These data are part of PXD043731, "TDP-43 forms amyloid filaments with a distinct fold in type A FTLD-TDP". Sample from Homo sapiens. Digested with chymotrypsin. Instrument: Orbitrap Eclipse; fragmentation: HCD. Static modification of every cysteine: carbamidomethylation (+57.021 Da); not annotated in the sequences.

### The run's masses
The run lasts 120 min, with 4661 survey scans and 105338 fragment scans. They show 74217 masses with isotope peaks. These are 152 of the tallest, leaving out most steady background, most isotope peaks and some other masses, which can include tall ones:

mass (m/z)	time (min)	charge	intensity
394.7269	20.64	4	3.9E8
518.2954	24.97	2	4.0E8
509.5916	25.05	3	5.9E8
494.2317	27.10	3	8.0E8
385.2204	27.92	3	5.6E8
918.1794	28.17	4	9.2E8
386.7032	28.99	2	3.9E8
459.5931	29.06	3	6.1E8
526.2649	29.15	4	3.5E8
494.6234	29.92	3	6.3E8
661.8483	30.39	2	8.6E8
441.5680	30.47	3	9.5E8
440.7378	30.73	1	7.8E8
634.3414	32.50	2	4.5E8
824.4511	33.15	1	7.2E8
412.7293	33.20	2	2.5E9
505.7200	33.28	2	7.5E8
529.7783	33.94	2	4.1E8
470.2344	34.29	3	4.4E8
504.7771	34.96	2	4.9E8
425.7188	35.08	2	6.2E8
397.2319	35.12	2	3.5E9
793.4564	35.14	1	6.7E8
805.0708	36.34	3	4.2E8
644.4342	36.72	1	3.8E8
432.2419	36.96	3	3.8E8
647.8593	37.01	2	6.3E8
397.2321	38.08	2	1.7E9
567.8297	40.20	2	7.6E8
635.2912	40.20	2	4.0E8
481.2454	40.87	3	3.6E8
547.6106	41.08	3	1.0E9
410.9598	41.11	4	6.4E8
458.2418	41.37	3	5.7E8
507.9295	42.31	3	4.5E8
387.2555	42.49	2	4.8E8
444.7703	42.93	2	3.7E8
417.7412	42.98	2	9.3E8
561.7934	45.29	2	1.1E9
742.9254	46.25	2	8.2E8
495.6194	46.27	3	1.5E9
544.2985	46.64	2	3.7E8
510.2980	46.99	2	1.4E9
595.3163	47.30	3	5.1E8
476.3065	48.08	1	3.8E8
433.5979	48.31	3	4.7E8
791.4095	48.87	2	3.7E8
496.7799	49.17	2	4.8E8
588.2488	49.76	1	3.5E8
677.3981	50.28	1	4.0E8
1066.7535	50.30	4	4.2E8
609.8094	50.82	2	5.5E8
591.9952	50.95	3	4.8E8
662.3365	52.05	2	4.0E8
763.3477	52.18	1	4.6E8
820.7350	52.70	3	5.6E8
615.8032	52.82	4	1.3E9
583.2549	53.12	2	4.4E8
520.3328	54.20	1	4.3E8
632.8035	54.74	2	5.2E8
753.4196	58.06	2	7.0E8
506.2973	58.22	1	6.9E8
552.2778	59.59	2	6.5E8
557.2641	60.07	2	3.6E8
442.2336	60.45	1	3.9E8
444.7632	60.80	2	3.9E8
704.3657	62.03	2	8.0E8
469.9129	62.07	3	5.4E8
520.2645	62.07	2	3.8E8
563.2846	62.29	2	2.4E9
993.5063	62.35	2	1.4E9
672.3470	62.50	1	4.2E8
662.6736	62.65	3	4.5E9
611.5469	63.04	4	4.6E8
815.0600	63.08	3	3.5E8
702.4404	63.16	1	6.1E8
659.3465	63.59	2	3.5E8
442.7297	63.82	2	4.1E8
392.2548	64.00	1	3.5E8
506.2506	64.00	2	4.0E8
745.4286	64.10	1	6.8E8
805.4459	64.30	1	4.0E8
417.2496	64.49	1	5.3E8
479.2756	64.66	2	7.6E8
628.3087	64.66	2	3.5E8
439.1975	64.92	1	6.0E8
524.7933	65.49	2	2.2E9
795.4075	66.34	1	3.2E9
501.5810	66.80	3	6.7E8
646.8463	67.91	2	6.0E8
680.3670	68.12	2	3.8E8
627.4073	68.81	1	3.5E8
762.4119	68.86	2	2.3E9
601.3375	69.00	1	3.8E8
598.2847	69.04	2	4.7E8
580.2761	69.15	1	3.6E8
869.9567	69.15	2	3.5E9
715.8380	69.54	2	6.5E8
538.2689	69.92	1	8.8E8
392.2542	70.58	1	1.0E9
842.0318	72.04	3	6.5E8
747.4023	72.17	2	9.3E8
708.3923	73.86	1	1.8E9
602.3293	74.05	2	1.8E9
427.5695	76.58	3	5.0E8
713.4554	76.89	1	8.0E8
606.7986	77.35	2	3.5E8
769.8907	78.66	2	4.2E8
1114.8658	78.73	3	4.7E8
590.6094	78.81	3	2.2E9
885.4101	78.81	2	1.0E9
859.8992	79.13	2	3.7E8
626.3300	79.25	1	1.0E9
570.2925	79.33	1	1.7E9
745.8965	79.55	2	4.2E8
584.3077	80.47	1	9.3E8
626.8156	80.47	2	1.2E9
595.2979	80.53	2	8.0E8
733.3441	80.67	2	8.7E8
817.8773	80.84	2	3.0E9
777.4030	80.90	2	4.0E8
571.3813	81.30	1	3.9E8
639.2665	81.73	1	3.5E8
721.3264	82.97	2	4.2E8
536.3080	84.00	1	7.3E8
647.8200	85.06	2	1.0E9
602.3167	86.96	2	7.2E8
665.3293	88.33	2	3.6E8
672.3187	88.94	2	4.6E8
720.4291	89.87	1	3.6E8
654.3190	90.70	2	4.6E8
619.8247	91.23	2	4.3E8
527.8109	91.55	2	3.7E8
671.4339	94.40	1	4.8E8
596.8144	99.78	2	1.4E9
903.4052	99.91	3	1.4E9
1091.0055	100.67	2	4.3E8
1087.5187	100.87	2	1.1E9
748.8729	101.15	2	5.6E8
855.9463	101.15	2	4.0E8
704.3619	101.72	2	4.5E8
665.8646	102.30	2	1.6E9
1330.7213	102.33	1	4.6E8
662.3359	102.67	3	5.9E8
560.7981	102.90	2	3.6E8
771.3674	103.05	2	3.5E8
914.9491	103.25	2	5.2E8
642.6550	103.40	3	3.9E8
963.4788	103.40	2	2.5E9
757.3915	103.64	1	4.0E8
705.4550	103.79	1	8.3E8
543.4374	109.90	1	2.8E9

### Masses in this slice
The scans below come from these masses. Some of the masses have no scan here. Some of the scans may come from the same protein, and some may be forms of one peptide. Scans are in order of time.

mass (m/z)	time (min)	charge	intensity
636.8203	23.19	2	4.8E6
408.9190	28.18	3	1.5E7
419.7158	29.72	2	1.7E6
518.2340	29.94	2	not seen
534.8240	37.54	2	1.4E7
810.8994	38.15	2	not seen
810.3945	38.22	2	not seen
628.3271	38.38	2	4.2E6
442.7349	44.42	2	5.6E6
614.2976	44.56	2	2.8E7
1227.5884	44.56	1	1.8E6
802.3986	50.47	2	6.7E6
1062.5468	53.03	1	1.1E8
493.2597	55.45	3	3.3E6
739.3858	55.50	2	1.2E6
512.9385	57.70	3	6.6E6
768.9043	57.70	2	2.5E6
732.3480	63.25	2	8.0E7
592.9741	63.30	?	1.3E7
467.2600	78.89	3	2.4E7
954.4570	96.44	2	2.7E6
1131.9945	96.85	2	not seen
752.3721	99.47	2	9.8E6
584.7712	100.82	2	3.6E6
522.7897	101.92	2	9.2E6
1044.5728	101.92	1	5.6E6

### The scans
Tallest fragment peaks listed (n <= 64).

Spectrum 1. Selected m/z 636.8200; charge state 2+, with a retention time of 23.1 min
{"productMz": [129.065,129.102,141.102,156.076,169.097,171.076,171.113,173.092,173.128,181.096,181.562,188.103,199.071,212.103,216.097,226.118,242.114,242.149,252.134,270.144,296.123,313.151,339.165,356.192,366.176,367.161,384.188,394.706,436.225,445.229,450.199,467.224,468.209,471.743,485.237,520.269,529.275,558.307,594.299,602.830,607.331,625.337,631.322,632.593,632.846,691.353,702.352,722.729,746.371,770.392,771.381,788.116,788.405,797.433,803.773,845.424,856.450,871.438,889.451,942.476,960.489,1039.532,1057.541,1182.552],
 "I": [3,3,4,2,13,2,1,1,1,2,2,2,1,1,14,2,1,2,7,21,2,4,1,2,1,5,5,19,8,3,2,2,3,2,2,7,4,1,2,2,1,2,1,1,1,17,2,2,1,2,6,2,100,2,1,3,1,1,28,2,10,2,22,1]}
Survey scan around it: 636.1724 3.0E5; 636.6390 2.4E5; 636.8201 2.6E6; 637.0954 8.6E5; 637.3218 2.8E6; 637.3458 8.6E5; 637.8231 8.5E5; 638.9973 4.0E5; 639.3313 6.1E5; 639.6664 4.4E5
Best match: TNPATPPARGQY
Certainty: 0.99
Other candidates: nothing close
From: PiggyBac transposable element-derived protein 5 (PGBD5, Q8N414)
Fragment ions:
141.10,int. PA-CO
169.10,int. PA
173.09,int. AT
188.10,a2
199.07,b2-NH3
212.10,int. NP
216.10,b2
252.13,int. PAT-H2O
270.14,int. PAT
296.12,b3-NH3
313.15,b3
356.19,a4
366.18,b4-H2O
367.16,y3
384.19,b4
394.71,y7 2+
436.23,y8-H2O 2+
445.23,y8 2+
467.22,b5-H2O
468.21,b5-NH3
471.74,y9-H2O 2+
485.24,b5
520.27,y10-H2O 2+
529.28,y10 2+
594.30,y5
607.33,int. PPARGQ
691.35,y6
771.38,y7-NH3
788.41,y7
871.44,y8-H2O
889.45,y8
942.48,y9-H2O
960.49,y9
1039.53,y10-H2O
1057.54,y10

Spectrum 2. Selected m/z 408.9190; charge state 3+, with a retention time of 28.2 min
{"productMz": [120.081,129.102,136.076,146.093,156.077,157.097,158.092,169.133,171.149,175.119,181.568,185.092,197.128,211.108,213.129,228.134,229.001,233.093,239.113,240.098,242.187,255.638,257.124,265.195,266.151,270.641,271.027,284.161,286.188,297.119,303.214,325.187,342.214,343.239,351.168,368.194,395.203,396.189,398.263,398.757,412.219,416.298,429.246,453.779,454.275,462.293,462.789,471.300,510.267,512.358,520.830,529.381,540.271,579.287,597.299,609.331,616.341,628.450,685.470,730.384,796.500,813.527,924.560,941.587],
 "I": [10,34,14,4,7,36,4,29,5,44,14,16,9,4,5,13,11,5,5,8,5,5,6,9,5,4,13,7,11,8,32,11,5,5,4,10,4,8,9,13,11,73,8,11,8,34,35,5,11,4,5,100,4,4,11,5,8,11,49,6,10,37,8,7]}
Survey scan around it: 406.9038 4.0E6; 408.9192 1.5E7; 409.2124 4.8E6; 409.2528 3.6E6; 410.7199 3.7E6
Best match: SPVQQGVIIKR
Certainty: 0.99
Other candidates: nothing close
From: PiggyBac transposable element-derived protein 5 (PGBD5, Q8N414)
Fragment ions:
157.10,a2
158.09,y1-NH3
169.13,int. PV-CO
175.12,y1
185.09,b2
197.13,int. PV
228.13,int. VQ
242.19,int. IK
257.12,int. QQ
265.20,y4 2+
266.15,b3-H2O
284.16,b3
286.19,y2-NH3
303.21,y2
325.19,int. PVQ
343.24,y6 2+
398.76,y7-NH3 2+
412.22,b4
416.30,y3
462.79,y8-NH3 2+
471.30,y8 2+
510.27,int. PVQQG
512.36,y4-NH3
520.83,y9 2+
529.38,y4
579.29,b6-H2O
597.30,b6
609.33,int. PVQQGV
628.45,y5
685.47,y6
796.50,y7-NH3
813.53,y7
924.56,y8-NH3
941.59,y8

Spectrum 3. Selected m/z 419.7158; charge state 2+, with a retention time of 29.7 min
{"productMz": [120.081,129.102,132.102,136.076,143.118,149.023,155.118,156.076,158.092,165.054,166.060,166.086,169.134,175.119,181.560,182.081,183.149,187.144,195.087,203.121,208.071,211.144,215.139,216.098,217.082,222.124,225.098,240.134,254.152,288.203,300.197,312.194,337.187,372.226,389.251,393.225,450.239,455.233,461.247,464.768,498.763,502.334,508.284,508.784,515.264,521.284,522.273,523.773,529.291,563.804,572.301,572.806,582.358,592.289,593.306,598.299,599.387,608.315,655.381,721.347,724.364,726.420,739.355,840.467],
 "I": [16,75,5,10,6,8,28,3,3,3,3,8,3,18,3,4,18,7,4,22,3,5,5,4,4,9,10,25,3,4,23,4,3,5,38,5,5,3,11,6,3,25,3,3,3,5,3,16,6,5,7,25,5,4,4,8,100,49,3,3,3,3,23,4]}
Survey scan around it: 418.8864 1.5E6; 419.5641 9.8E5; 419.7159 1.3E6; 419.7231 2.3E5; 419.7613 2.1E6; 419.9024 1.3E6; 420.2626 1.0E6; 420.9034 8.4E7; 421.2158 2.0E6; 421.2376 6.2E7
Best match: VMSQARF
Certainty: 0.99
Other candidates: nothing close
From: PiggyBac transposable element-derived protein 5 (PGBD5, Q8N414)
Fragment ions:
120.08,Imm-F
166.09,y1
203.12,a2
393.23,y3
521.28,y4
608.32,y5
721.35,y6-H2O
739.36,y6

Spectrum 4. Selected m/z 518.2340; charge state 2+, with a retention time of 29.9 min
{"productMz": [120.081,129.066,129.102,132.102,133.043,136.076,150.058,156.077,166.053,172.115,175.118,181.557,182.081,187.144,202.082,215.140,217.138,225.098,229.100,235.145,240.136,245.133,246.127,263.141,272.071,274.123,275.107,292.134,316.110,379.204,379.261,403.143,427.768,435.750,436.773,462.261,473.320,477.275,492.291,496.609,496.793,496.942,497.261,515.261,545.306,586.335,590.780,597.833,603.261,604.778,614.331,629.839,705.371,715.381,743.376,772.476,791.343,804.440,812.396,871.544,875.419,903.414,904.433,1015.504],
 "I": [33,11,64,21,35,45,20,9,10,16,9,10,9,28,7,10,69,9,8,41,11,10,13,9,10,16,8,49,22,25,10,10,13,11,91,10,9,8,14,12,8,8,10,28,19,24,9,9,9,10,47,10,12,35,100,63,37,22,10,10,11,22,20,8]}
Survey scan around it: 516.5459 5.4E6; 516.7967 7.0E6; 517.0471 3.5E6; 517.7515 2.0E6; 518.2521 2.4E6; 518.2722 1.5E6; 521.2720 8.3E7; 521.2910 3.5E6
Best match: MISTSISHC
Certainty: 0.85
Other candidates: something unlisted (prob. 0.15)
From: PiggyBac transposable element-derived protein 5 (PGBD5, Q8N414)
Fragment ions:
133.04,Imm-C(cam)
217.14,a2
245.13,b2
316.11,y2
403.14,y3
603.26,y5
791.34,y7
904.43,y8

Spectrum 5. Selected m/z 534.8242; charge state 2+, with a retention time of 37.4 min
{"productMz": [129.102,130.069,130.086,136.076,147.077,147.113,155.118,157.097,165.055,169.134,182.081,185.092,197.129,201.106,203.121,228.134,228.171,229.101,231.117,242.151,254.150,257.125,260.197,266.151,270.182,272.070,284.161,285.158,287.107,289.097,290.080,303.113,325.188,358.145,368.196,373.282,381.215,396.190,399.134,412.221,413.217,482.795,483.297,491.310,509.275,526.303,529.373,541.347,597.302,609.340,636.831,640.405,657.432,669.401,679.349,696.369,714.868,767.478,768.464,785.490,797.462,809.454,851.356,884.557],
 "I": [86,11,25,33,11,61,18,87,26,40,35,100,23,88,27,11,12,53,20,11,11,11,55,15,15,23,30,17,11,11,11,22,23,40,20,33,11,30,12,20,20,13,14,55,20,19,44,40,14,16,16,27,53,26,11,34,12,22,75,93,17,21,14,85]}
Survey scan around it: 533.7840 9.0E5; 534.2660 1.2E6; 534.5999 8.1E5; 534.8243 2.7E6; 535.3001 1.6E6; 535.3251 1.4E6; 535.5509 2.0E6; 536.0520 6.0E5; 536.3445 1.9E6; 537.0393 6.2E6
Against scan 2, this peptide measures about 156.10 Da lighter. Recurring here: that scan's b2, b3, b4 and b6. Shifted by that mass: scan 2's y2 to 147.11 (y1 here), y3 to 260.20 (y2 here), y4 to 373.28 (y3 here), y6 to 529.37 (y5 here), y7 to 657.43 (y6 here).
Best match: SPVQQGVIIK
Certainty: 0.99
Other candidates: nothing close
From: PiggyBac transposable element-derived protein 5 (PGBD5, Q8N414)
Fragment ions:
129.10,y1-H2O
130.09,y1-NH3
147.11,y1
157.10,a2
169.13,int. PV-CO
185.09,b2
197.13,int. PV
228.13,int. VQ
257.13,int. QQ
260.20,y2
266.15,b3-H2O
270.18,int. GVI
284.16,b3
285.16,int. QGV
325.19,int. PVQ
373.28,y3
412.22,b4
413.22,int. VQQG
482.80,y9-NH3 2+
483.30,y9-NH3 2+ 13C
491.31,y9 2+
529.37,y5
597.30,b6
609.34,int. PVQQGV
640.41,y6-NH3
657.43,y6
679.35,b7-NH3
696.37,b7
768.46,y7-NH3
785.49,y7
809.45,b8
884.56,y8

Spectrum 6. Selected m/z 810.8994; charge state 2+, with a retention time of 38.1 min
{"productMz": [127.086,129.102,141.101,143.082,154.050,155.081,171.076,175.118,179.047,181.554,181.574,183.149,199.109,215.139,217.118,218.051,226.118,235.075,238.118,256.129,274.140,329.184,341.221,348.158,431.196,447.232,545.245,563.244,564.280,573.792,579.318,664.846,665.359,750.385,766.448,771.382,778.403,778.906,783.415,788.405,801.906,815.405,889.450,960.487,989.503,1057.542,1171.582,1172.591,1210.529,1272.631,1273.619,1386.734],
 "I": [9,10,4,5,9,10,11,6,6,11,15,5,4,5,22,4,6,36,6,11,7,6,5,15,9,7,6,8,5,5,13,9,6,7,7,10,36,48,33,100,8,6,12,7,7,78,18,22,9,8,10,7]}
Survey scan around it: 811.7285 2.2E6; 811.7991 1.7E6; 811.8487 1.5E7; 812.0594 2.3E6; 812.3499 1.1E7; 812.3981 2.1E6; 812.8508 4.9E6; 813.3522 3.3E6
Best match: SM[+15.9949]LTNPATPPARGQY via the M+1 peak
Certainty: 0.99
Other candidates: nothing close
From: PiggyBac transposable element-derived protein 5 (PGBD5, Q8N414)
Fragment ions:
171.08,b2-CH4SO
199.11,int. TP
215.14,int. LT
235.08,b2
329.18,int. LTN
348.16,b3
431.20,b4-H2O
563.24,b5
771.38,y7-NH3
788.41,y7
889.45,y8
960.49,y9
1057.54,y10
1171.58,y11
1172.59,y11 13C
1272.63,y12

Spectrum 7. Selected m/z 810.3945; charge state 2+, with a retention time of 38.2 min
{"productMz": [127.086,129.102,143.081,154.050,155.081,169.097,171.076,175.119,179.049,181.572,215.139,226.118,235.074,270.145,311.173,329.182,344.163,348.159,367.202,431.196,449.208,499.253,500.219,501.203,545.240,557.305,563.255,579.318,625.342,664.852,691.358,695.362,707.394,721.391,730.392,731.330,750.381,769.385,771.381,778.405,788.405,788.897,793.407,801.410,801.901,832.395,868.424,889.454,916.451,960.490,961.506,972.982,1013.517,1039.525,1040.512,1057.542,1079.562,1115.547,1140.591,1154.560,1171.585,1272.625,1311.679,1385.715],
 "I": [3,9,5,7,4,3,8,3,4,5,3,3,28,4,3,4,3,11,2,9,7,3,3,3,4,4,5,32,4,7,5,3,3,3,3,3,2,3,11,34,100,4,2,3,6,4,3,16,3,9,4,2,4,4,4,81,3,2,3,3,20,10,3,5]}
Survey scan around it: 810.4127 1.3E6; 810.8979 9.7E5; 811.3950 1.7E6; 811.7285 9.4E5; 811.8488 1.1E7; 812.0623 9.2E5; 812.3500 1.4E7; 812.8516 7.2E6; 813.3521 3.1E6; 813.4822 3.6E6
Against scan 1, this peptide measures about 347.15 Da heavier. The peaks in common include that scan's y6, y7, y8, y9 and y10. Moved by the same mass: that scan's b2 to 563.26 (b5 here), b5 to 832.40 (b8 here).
Best match: SM[+15.9949]LTNPATPPARGQY
Certainty: 0.99
Other candidates: nothing close
From: PiggyBac transposable element-derived protein 5 (PGBD5, Q8N414)
Fragment ions:
169.10,int. PA
171.08,b2-CH4SO
215.14,int. LT
235.07,b2
270.15,int. PAT
311.17,int. LTN-H2O
329.18,int. LTN
348.16,b3
431.20,b4-H2O
449.21,b4
499.25,b5-CH4SO
545.24,b5-H2O
563.26,b5
691.36,y6
771.38,y7-NH3
788.41,y7
832.40,b8
889.45,y8
960.49,y9
1039.53,y10-H2O
1040.51,y10-NH3
1057.54,y10
1154.56,y11-NH3
1171.59,y11
1272.63,y12
1385.72,y13

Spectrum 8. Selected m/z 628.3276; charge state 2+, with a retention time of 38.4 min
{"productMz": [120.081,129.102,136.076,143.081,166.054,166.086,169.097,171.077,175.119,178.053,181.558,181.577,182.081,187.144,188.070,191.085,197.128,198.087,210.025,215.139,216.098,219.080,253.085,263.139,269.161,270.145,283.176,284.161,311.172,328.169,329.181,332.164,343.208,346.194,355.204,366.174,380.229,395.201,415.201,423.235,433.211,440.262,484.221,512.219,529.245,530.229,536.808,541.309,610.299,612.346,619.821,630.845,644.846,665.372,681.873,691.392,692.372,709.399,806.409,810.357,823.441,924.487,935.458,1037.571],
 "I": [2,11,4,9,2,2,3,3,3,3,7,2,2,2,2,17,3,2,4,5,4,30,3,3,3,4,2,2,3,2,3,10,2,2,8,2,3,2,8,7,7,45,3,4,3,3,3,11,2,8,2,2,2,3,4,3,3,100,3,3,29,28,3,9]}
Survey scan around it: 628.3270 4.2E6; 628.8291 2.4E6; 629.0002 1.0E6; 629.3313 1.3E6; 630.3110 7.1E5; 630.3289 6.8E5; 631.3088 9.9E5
Best match: SMLTNPATPPAR
Certainty: 0.99
Other candidates: nothing close
From: PiggyBac transposable element-derived protein 5 (PGBD5, Q8N414)
Fragment ions:
169.10,int. PA
175.12,y1
187.14,int. LT-CO
191.09,a2
197.13,int. LT-H2O
198.09,int. TN-H2O
215.14,int. LT
216.10,int. TN
219.08,b2
270.15,int. PAT
311.17,int. LTN-H2O
329.18,int. LTN
332.16,b3
343.21,y3
346.19,y7-H2O 2+
355.20,y7 2+
415.20,b4-H2O
423.24,y4-NH3
433.21,b4
440.26,y4
529.25,b5-H2O
530.23,b5-NH3
541.31,y5
612.35,y6
691.39,y7-H2O
692.37,y7-NH3
709.40,y7
806.41,y8-NH3
823.44,y8
924.49,y9
1037.57,y10

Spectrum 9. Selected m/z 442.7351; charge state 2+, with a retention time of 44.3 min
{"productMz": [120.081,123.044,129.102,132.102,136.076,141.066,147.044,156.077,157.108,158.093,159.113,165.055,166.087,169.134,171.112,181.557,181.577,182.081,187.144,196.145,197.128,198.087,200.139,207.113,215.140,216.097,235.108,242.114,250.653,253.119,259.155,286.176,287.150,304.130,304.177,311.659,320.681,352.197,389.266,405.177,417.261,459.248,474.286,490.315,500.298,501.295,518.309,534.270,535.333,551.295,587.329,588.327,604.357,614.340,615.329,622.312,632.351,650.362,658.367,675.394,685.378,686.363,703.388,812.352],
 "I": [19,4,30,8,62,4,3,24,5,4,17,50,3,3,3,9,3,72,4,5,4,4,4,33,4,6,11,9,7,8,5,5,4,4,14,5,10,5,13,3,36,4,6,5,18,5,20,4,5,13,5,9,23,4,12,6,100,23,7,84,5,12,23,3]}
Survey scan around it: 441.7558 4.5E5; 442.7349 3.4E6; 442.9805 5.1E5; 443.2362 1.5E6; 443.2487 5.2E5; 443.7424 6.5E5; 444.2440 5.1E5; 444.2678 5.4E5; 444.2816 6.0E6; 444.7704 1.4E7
Best match: RFLTNAY
Certainty: 0.90
Other candidates: nothing close
From: PiggyBac transposable element-derived protein 5 (PGBD5, Q8N414) (or a close relative)
Fragment ions:
120.08,Imm-F
136.08,Imm-Y
182.08,y1
187.14,int. LT-CO
197.13,int. LT-H2O
198.09,int. TN-H2O
215.14,int. LT
216.10,int. TN
235.11,y2-H2O
250.65,b4-H2O 2+
253.12,y2
287.15,b2-NH3
304.18,b2
352.20,b6 2+
389.27,a3
417.26,b3
490.32,a4
500.30,b4-H2O
518.31,b4
604.36,a5
614.34,b5-H2O
615.33,b5-NH3
632.35,b5
675.39,a6
685.38,b6-H2O
686.36,b6-NH3
703.39,b6

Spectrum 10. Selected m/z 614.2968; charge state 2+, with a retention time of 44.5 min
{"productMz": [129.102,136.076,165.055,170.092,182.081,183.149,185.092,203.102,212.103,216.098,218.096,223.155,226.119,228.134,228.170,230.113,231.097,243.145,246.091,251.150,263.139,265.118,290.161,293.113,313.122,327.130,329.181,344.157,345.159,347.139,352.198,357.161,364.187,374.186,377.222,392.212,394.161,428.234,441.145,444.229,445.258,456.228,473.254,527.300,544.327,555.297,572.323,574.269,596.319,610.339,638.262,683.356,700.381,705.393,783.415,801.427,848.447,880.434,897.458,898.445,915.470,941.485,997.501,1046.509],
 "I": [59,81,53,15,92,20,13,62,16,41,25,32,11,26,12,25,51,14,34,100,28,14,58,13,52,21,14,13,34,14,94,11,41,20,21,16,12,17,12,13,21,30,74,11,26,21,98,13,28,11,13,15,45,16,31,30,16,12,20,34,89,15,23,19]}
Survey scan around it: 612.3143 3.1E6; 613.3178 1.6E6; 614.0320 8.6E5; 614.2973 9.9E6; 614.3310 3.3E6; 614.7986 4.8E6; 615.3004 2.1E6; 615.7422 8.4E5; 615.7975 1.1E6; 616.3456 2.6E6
Best match: KNMVVQTNMY
Certainty: 0.99
Other candidates: nothing close
From: PiggyBac transposable element-derived protein 5 (PGBD5, Q8N414)
Fragment ions:
136.08,Imm-Y
182.08,y1
212.10,int. QT-H2O
216.10,int. TN
218.10,int. NM-CO
226.12,b2-NH3
228.13,int. VQ
230.11,int. QT
243.15,b2
246.09,int. NM
313.12,y2
329.18,int. VQT
344.16,int. QTN
345.16,int. NMV
347.14,int. TNM
357.16,b3-NH3
374.19,b3
392.21,b7-H2O 2+
444.23,int. NMVV
445.26,a4
456.23,b4-NH3
473.25,b4
544.33,a5
555.30,b5-NH3
572.32,b5
638.26,y5-H2O
683.36,b6-NH3
700.38,b6
783.42,b7-H2O
801.43,b7
897.46,b8-H2O
898.45,b8-NH3
915.47,b8
1046.51,b9

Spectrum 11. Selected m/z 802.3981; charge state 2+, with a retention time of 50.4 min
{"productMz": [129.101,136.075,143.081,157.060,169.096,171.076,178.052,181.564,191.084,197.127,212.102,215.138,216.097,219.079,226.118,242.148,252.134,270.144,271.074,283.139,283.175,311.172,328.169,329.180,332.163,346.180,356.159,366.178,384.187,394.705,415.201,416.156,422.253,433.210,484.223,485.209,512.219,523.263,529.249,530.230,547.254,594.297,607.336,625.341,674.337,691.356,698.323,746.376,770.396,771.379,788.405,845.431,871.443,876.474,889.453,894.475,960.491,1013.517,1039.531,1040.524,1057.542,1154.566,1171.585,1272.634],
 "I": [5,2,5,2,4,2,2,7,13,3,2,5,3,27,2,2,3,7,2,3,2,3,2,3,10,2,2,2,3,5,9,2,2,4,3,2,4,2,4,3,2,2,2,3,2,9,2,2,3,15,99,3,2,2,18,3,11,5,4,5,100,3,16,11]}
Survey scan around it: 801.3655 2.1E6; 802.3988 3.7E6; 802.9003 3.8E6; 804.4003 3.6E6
Against scan 7, this peptide measures about 15.99 Da lighter. Shared peaks include scan 7's y6, y7, y8, y9, y10, y11 and y12. Moved by the same mass: scan 7's b2 to 219.08, b3 to 332.16, b4 to 433.21, b5 to 547.25.
Best match: SMLTNPATPPARGQY
Certainty: 0.99
Other candidates: nothing close
From: PiggyBac transposable element-derived protein 5 (PGBD5, Q8N414)
Fragment ions:
136.08,Imm-Y
169.10,int. PA
191.08,a2
197.13,int. LT-H2O
212.10,int. NP
215.14,int. LT
216.10,int. TN
219.08,b2
252.13,int. PAT-H2O
270.14,int. PAT
283.14,int. NPA
311.17,int. LTN-H2O
328.17,int. MLT-H2O
329.18,int. LTN
332.16,b3
346.18,int. MLT
384.19,int. TNPA
394.71,y7 2+
415.20,b4-H2O
422.25,int. PPAR
433.21,b4
523.26,y4
529.25,b5-H2O
530.23,b5-NH3
547.25,b5
594.30,y5
691.36,y6
698.32,b7-NH3
771.38,y7-NH3
788.41,y7
871.44,y8-H2O
889.45,y8
960.49,y9
1039.53,y10-H2O
1040.52,y10-NH3
1057.54,y10
1154.57,y11-NH3
1171.59,y11
1272.63,y12

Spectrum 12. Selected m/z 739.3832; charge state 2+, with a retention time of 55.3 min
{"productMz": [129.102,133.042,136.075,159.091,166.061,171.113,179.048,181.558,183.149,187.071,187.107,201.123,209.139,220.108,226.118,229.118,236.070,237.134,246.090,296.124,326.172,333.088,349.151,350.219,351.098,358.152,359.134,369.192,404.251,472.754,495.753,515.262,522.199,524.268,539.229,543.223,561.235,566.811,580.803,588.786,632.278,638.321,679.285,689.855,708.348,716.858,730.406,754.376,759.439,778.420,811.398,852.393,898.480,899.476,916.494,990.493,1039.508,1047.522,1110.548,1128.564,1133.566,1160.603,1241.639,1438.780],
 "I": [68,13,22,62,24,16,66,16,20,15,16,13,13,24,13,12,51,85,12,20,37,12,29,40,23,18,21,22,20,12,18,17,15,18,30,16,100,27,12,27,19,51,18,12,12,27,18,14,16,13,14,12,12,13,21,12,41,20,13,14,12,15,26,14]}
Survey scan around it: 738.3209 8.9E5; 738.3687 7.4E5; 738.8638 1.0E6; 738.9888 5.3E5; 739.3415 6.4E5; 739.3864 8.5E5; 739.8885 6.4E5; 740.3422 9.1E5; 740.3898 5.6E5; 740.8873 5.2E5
Best match: VHLKEGGGPDGLDAL
Certainty: 0.99
Other candidates: nothing close
From: PiggyBac transposable element-derived protein 5 (PGBD5, Q8N414)
Fragment ions:
209.14,a2
237.13,b2
350.22,b3
495.75,b10 2+
515.26,b11-H2O 2+
524.27,b11 2+
580.80,b12 2+
638.32,b13 2+
689.86,y14 2+
778.42,b8
990.49,b10
1047.52,b11
1110.55,y12-H2O
1128.56,y12
1160.60,b12
1241.64,y13

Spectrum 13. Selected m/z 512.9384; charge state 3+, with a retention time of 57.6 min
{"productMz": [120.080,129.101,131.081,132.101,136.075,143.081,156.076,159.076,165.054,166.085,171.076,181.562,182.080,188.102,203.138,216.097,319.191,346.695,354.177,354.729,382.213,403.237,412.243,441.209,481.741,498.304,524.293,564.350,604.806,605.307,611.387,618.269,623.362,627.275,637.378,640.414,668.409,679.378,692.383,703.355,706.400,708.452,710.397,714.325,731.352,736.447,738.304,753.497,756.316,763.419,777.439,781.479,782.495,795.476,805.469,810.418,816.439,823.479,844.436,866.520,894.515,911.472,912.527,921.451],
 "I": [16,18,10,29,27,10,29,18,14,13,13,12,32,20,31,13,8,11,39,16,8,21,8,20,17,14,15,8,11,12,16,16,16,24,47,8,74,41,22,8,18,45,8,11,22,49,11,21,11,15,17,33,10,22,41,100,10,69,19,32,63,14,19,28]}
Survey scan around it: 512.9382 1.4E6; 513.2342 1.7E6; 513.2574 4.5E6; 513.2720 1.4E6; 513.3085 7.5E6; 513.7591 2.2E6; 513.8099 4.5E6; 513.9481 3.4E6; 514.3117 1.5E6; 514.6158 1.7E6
Best match: VRELLGLEDASPTH
Certainty: 0.99
Other candidates: nothing close
From: PiggyBac transposable element-derived protein 5 (PGBD5, Q8N414)
Fragment ions:
120.08,b2-NH3 2+
156.08,y1
354.18,y3
441.21,y4
498.30,b4
611.39,b5
627.28,y6
640.41,a6
668.41,b6
738.30,y7-H2O
756.32,y7
Likely interfering peptide: NTMDRILY [z=2] - y1 182.08, b2 216.10, y4 564.35, b5 618.27, y5 679.38, b6 731.35, y6 810.42, b7 844.44

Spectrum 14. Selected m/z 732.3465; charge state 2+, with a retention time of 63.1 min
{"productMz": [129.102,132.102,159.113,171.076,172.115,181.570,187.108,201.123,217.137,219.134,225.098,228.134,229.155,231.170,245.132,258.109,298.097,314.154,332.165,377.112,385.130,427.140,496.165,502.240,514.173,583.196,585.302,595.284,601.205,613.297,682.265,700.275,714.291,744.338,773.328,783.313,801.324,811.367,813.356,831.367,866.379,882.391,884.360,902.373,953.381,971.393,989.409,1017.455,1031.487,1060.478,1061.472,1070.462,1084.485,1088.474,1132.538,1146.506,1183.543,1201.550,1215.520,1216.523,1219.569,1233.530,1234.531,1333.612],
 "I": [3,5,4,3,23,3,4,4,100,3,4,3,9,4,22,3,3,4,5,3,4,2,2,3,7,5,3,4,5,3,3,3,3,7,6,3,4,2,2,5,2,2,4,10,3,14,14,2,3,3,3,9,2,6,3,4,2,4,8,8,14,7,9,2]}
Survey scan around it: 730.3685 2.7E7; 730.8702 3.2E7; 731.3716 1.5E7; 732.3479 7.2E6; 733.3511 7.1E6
Against scan 4, the neutral mass is about 428.22 Da heavier. The peaks in common include that scan's b2. Shifted by that mass: that scan's y2 to 744.34 (y6 here), y3 to 831.37 (y7 here), y5 to 1031.49 (y9 here), y7 to 1219.57 (y11 here).
Best match: MISTSISHCESVL
Certainty: 0.99
Other candidates: nothing close
From: PiggyBac transposable element-derived protein 5 (PGBD5, Q8N414)
Fragment ions:
132.10,y1
159.11,int. SV-CO
187.11,int. SV
201.12,int. IS
217.14,a2
225.10,int. SH
231.17,y2
245.13,b2
298.10,int. HC
314.15,b3-H2O
332.17,b3
377.11,int. CES
385.13,int. SHC
427.14,int. HCE
502.24,b5-H2O
514.17,int. SHCE
744.34,y6
813.36,y7-H2O
831.37,y7
1017.46,b9
1031.49,y9
1132.54,y10
1146.51,b10
1201.55,y11-H2O
1215.52,b11-H2O
1216.52,b11-H2O 13C
1219.57,y11
1233.53,b11
1234.53,b11 13C

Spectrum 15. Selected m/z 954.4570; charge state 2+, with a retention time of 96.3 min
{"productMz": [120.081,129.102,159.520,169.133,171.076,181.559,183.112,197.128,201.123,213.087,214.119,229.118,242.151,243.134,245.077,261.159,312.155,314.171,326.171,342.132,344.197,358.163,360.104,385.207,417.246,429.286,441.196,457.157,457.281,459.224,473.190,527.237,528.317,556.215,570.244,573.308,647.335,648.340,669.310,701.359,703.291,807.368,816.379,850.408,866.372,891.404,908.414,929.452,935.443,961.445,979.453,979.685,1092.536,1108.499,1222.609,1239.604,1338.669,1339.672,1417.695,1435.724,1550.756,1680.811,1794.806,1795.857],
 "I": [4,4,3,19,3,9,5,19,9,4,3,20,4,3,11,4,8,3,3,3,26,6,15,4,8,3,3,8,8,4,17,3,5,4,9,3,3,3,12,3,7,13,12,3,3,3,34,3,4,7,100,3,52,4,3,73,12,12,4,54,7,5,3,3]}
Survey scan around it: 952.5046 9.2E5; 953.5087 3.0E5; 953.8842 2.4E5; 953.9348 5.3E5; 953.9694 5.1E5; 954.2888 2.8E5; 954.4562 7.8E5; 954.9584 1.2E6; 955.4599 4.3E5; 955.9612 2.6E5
Best match: IDEDPVFIATCTEREL
Certainty: 0.99
Other candidates: nothing close
From: PiggyBac transposable element-derived protein 5 (PGBD5, Q8N414)
Fragment ions:
120.08,Imm-F
169.13,int. PV-CO
197.13,int. PV
201.12,a2
213.09,int. DP
229.12,b2
243.13,y2-H2O
245.08,int. DE
261.16,int. FI
312.16,int. DPV
342.13,int. EDP
344.20,int. PVF
358.16,b3
360.10,int. DED
417.25,y3
441.20,int. EDPV
457.16,int. DEDP
457.28,int. PVFI
459.22,int. DPVF
473.19,b4
528.32,int. PVFIA
570.24,b5
647.34,y5
669.31,b6
807.37,y6
816.38,b7
908.41,y7
929.45,b8
961.45,y8-H2O
979.45,y8
1092.54,y9
1239.60,y10
1338.67,y11
1339.67,y11 13C
1435.72,y12
1550.76,y13
1794.81,y15

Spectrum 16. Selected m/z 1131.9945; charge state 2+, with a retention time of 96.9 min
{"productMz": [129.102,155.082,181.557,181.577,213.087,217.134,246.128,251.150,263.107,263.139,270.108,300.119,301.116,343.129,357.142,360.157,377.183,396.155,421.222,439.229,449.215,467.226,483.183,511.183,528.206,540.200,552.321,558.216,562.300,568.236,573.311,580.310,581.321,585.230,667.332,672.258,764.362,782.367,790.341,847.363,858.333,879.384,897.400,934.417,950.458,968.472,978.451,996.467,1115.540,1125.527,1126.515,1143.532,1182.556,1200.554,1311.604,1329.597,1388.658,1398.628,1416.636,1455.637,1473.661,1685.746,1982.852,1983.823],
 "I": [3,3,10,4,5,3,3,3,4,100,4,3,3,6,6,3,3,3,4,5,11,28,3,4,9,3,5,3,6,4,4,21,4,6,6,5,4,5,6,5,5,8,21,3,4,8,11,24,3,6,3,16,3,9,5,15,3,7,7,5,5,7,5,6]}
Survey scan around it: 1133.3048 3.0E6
Best match: ESLHISDDVFGESGPDSGGNPF
Certainty: 0.99
Other candidates: nothing close
From: PiggyBac transposable element-derived protein 5 (PGBD5, Q8N414)
Fragment ions:
155.08,int. GP
213.09,int. PD
251.15,int. LH
263.14,y2
270.11,int. GPD
300.12,int. PDS
357.14,int. SGPD
360.16,y3-NH3
377.18,y3
439.23,a4
449.22,b4-H2O
467.23,b4
528.21,int. PDSGGN
562.30,b5-H2O
580.31,b5
667.33,b6
764.36,b7-H2O
782.37,b7
790.34,y8
847.36,y9
879.38,b8-H2O
897.40,b8
968.47,a9
978.45,b9-H2O
996.47,b9
1115.54,a10
1125.53,b10-H2O
1143.53,b10
1182.56,b11-H2O
1200.55,b11
1311.60,b12-H2O
1329.60,b12
1398.63,b13-H2O
1416.64,b13
1455.64,b14-H2O
1473.66,b14
1685.75,b16
1982.85,b20-H2O
1983.82,b20-NH3

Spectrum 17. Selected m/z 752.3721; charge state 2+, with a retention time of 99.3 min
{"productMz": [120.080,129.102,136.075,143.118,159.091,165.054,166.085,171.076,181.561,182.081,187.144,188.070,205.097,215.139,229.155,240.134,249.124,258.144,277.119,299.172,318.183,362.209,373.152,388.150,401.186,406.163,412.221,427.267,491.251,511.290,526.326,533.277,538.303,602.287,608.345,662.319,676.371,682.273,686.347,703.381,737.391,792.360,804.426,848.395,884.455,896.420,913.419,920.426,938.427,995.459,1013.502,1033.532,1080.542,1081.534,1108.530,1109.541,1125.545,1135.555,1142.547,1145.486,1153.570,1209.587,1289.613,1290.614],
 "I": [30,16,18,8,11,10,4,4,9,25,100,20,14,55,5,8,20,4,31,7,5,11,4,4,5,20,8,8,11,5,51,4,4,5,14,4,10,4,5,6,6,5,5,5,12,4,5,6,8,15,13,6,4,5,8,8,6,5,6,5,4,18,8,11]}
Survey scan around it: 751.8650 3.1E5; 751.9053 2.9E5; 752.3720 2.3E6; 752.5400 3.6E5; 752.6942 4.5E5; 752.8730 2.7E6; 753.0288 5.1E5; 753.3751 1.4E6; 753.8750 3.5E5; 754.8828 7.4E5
Best match: TLFEEFEKQGIY
Certainty: 0.99
Other candidates: nothing close
From: PiggyBac transposable element-derived protein 5 (PGBD5, Q8N414)
Fragment ions:
120.08,Imm-F
136.08,Imm-Y
182.08,y1
187.14,a2
215.14,b2
240.13,int. EK-H2O
249.12,int. FE-CO
258.14,int. EK
277.12,int. FE
299.17,int. QGI
362.21,b3
388.15,int. FEE-H2O
406.16,int. FEE
427.27,int. KQGI
491.25,b4
533.28,int. FEKQ
602.29,b5-H2O
608.35,y5
737.39,y6
884.46,y7
896.42,b7
1013.50,y8
1135.56,b9-NH3
1142.55,y9
1209.59,b10
1289.61,y10
1290.61,y10 13C

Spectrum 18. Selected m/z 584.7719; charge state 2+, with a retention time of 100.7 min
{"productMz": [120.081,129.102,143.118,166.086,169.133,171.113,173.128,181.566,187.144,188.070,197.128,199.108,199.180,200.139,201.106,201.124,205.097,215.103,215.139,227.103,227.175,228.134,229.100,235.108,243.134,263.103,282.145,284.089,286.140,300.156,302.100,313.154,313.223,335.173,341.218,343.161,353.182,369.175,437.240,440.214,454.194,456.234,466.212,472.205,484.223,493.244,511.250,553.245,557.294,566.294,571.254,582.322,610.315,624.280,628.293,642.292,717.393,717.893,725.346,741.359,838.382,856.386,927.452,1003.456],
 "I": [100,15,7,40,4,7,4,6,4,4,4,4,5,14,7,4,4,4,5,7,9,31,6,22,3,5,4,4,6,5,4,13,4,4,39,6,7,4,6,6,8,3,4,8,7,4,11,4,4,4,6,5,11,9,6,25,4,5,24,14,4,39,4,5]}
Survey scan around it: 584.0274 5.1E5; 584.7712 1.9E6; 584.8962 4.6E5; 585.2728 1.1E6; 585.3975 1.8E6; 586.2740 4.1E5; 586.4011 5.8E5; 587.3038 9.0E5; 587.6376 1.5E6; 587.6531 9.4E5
Best match: MPPSASAVDFF
Certainty: 0.99
Other candidates: nothing close
From: PiggyBac transposable element-derived protein 5 (PGBD5, Q8N414)
Fragment ions:
120.08,Imm-F
143.12,int. AV-CO
166.09,y1
171.11,int. AV
201.11,a2
215.10,int. VD
229.10,b2
235.11,int. DF-CO
263.10,int. DF
282.15,int. PPS
286.14,int. AVD
313.15,y2
343.16,int. PSAS
353.18,int. PPSA
440.21,int. PPSAS
466.21,b5-H2O
484.22,b5
511.25,int. PPSASA
553.25,b6-H2O
571.25,b6
624.28,b7-H2O
642.29,b7
741.36,b8
838.38,b9-H2O
856.39,b9
1003.46,b10

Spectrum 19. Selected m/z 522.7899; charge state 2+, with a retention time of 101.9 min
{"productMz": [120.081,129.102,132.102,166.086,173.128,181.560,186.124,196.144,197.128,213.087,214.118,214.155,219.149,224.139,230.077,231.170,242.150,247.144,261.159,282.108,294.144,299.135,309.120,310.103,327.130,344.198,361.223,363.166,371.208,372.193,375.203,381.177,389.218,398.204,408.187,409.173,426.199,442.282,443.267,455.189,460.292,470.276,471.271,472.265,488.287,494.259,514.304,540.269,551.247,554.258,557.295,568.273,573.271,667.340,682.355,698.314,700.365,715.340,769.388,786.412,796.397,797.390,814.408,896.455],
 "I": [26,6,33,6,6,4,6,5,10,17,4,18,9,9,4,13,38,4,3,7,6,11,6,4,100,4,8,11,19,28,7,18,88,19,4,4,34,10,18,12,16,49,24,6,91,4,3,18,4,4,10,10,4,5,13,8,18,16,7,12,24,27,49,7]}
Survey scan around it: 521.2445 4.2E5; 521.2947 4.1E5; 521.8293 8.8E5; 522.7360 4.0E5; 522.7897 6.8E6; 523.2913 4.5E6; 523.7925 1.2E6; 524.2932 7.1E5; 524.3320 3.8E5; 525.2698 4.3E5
Best match: QLFVPDNVL
Certainty: 0.99
Other candidates: nothing close
From: PiggyBac transposable element-derived protein 5 (PGBD5, Q8N414)
Fragment ions:
120.08,Imm-F
132.10,y1
186.12,int. NV-CO
197.13,int. VP
213.09,int. PD
214.12,int. NV
214.16,a2
219.15,int. FV-CO
224.14,b2-H2O
230.08,int. DN
231.17,y2
242.15,b2
247.14,int. FV
261.16,int. LF
327.13,int. PDN
344.20,int. FVP
361.22,a3
371.21,b3-H2O
372.19,b3-NH3
389.22,b3
426.20,int. VPDN
460.29,a4
470.28,b4-H2O
488.29,b4
540.27,y5-NH3
557.30,y5
682.36,b6-H2O
700.37,b6
786.41,a7
796.40,b7-H2O
814.41,b7
896.46,b8-NH3

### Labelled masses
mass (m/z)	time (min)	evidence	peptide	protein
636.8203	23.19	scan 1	TNPATPPARGQY	PGBD5
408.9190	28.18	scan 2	SPVQQGVIIKR	PGBD5
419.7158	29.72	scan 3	VMSQARF	PGBD5
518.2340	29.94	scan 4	MISTSISHC	PGBD5
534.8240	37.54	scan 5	SPVQQGVIIK	PGBD5
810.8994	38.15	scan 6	SM[+15.9949]LTNPATPPARGQY via the M+1 peak	PGBD5
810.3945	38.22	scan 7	SM[+15.9949]LTNPATPPARGQY	PGBD5
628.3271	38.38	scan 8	SMLTNPATPPAR	PGBD5
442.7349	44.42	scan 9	RFLTNAY	PGBD5 (or a close relative)
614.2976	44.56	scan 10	KNMVVQTNMY	PGBD5
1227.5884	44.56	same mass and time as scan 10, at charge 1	KNMVVQTNMY	PGBD5
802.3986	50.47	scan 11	SMLTNPATPPARGQY	PGBD5
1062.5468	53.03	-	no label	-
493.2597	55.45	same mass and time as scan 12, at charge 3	VHLKEGGGPDGLDAL	PGBD5
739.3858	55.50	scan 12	VHLKEGGGPDGLDAL	PGBD5
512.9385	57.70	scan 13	VRELLGLEDASPTH	PGBD5
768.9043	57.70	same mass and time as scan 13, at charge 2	VRELLGLEDASPTH	PGBD5
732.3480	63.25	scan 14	MISTSISHCESVL	PGBD5
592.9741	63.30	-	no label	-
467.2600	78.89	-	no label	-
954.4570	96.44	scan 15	IDEDPVFIATCTEREL	PGBD5
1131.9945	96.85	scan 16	ESLHISDDVFGESGPDSGGNPF	PGBD5
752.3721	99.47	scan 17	TLFEEFEKQGIY	PGBD5
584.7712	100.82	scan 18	MPPSASAVDFF	PGBD5
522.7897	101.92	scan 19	QLFVPDNVL	PGBD5
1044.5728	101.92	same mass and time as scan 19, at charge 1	QLFVPDNVL	PGBD5

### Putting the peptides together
- Scans 1, 2, 3, 4, 5, 6, 7, 8, 9, 10, 11, 12, 13, 14, 15, 16, 17, 18 and 19: 17 peptides of PiggyBac transposable element-derived protein 5 (PGBD5, Q8N414). These scans cover residues 24-45, 116-145, 174-186, 202-208, 260-275, 301-315, 350-361, 379-393, 413-430 and 511-524 of its 524 residues. 1 of the peptides could also come from a close relative.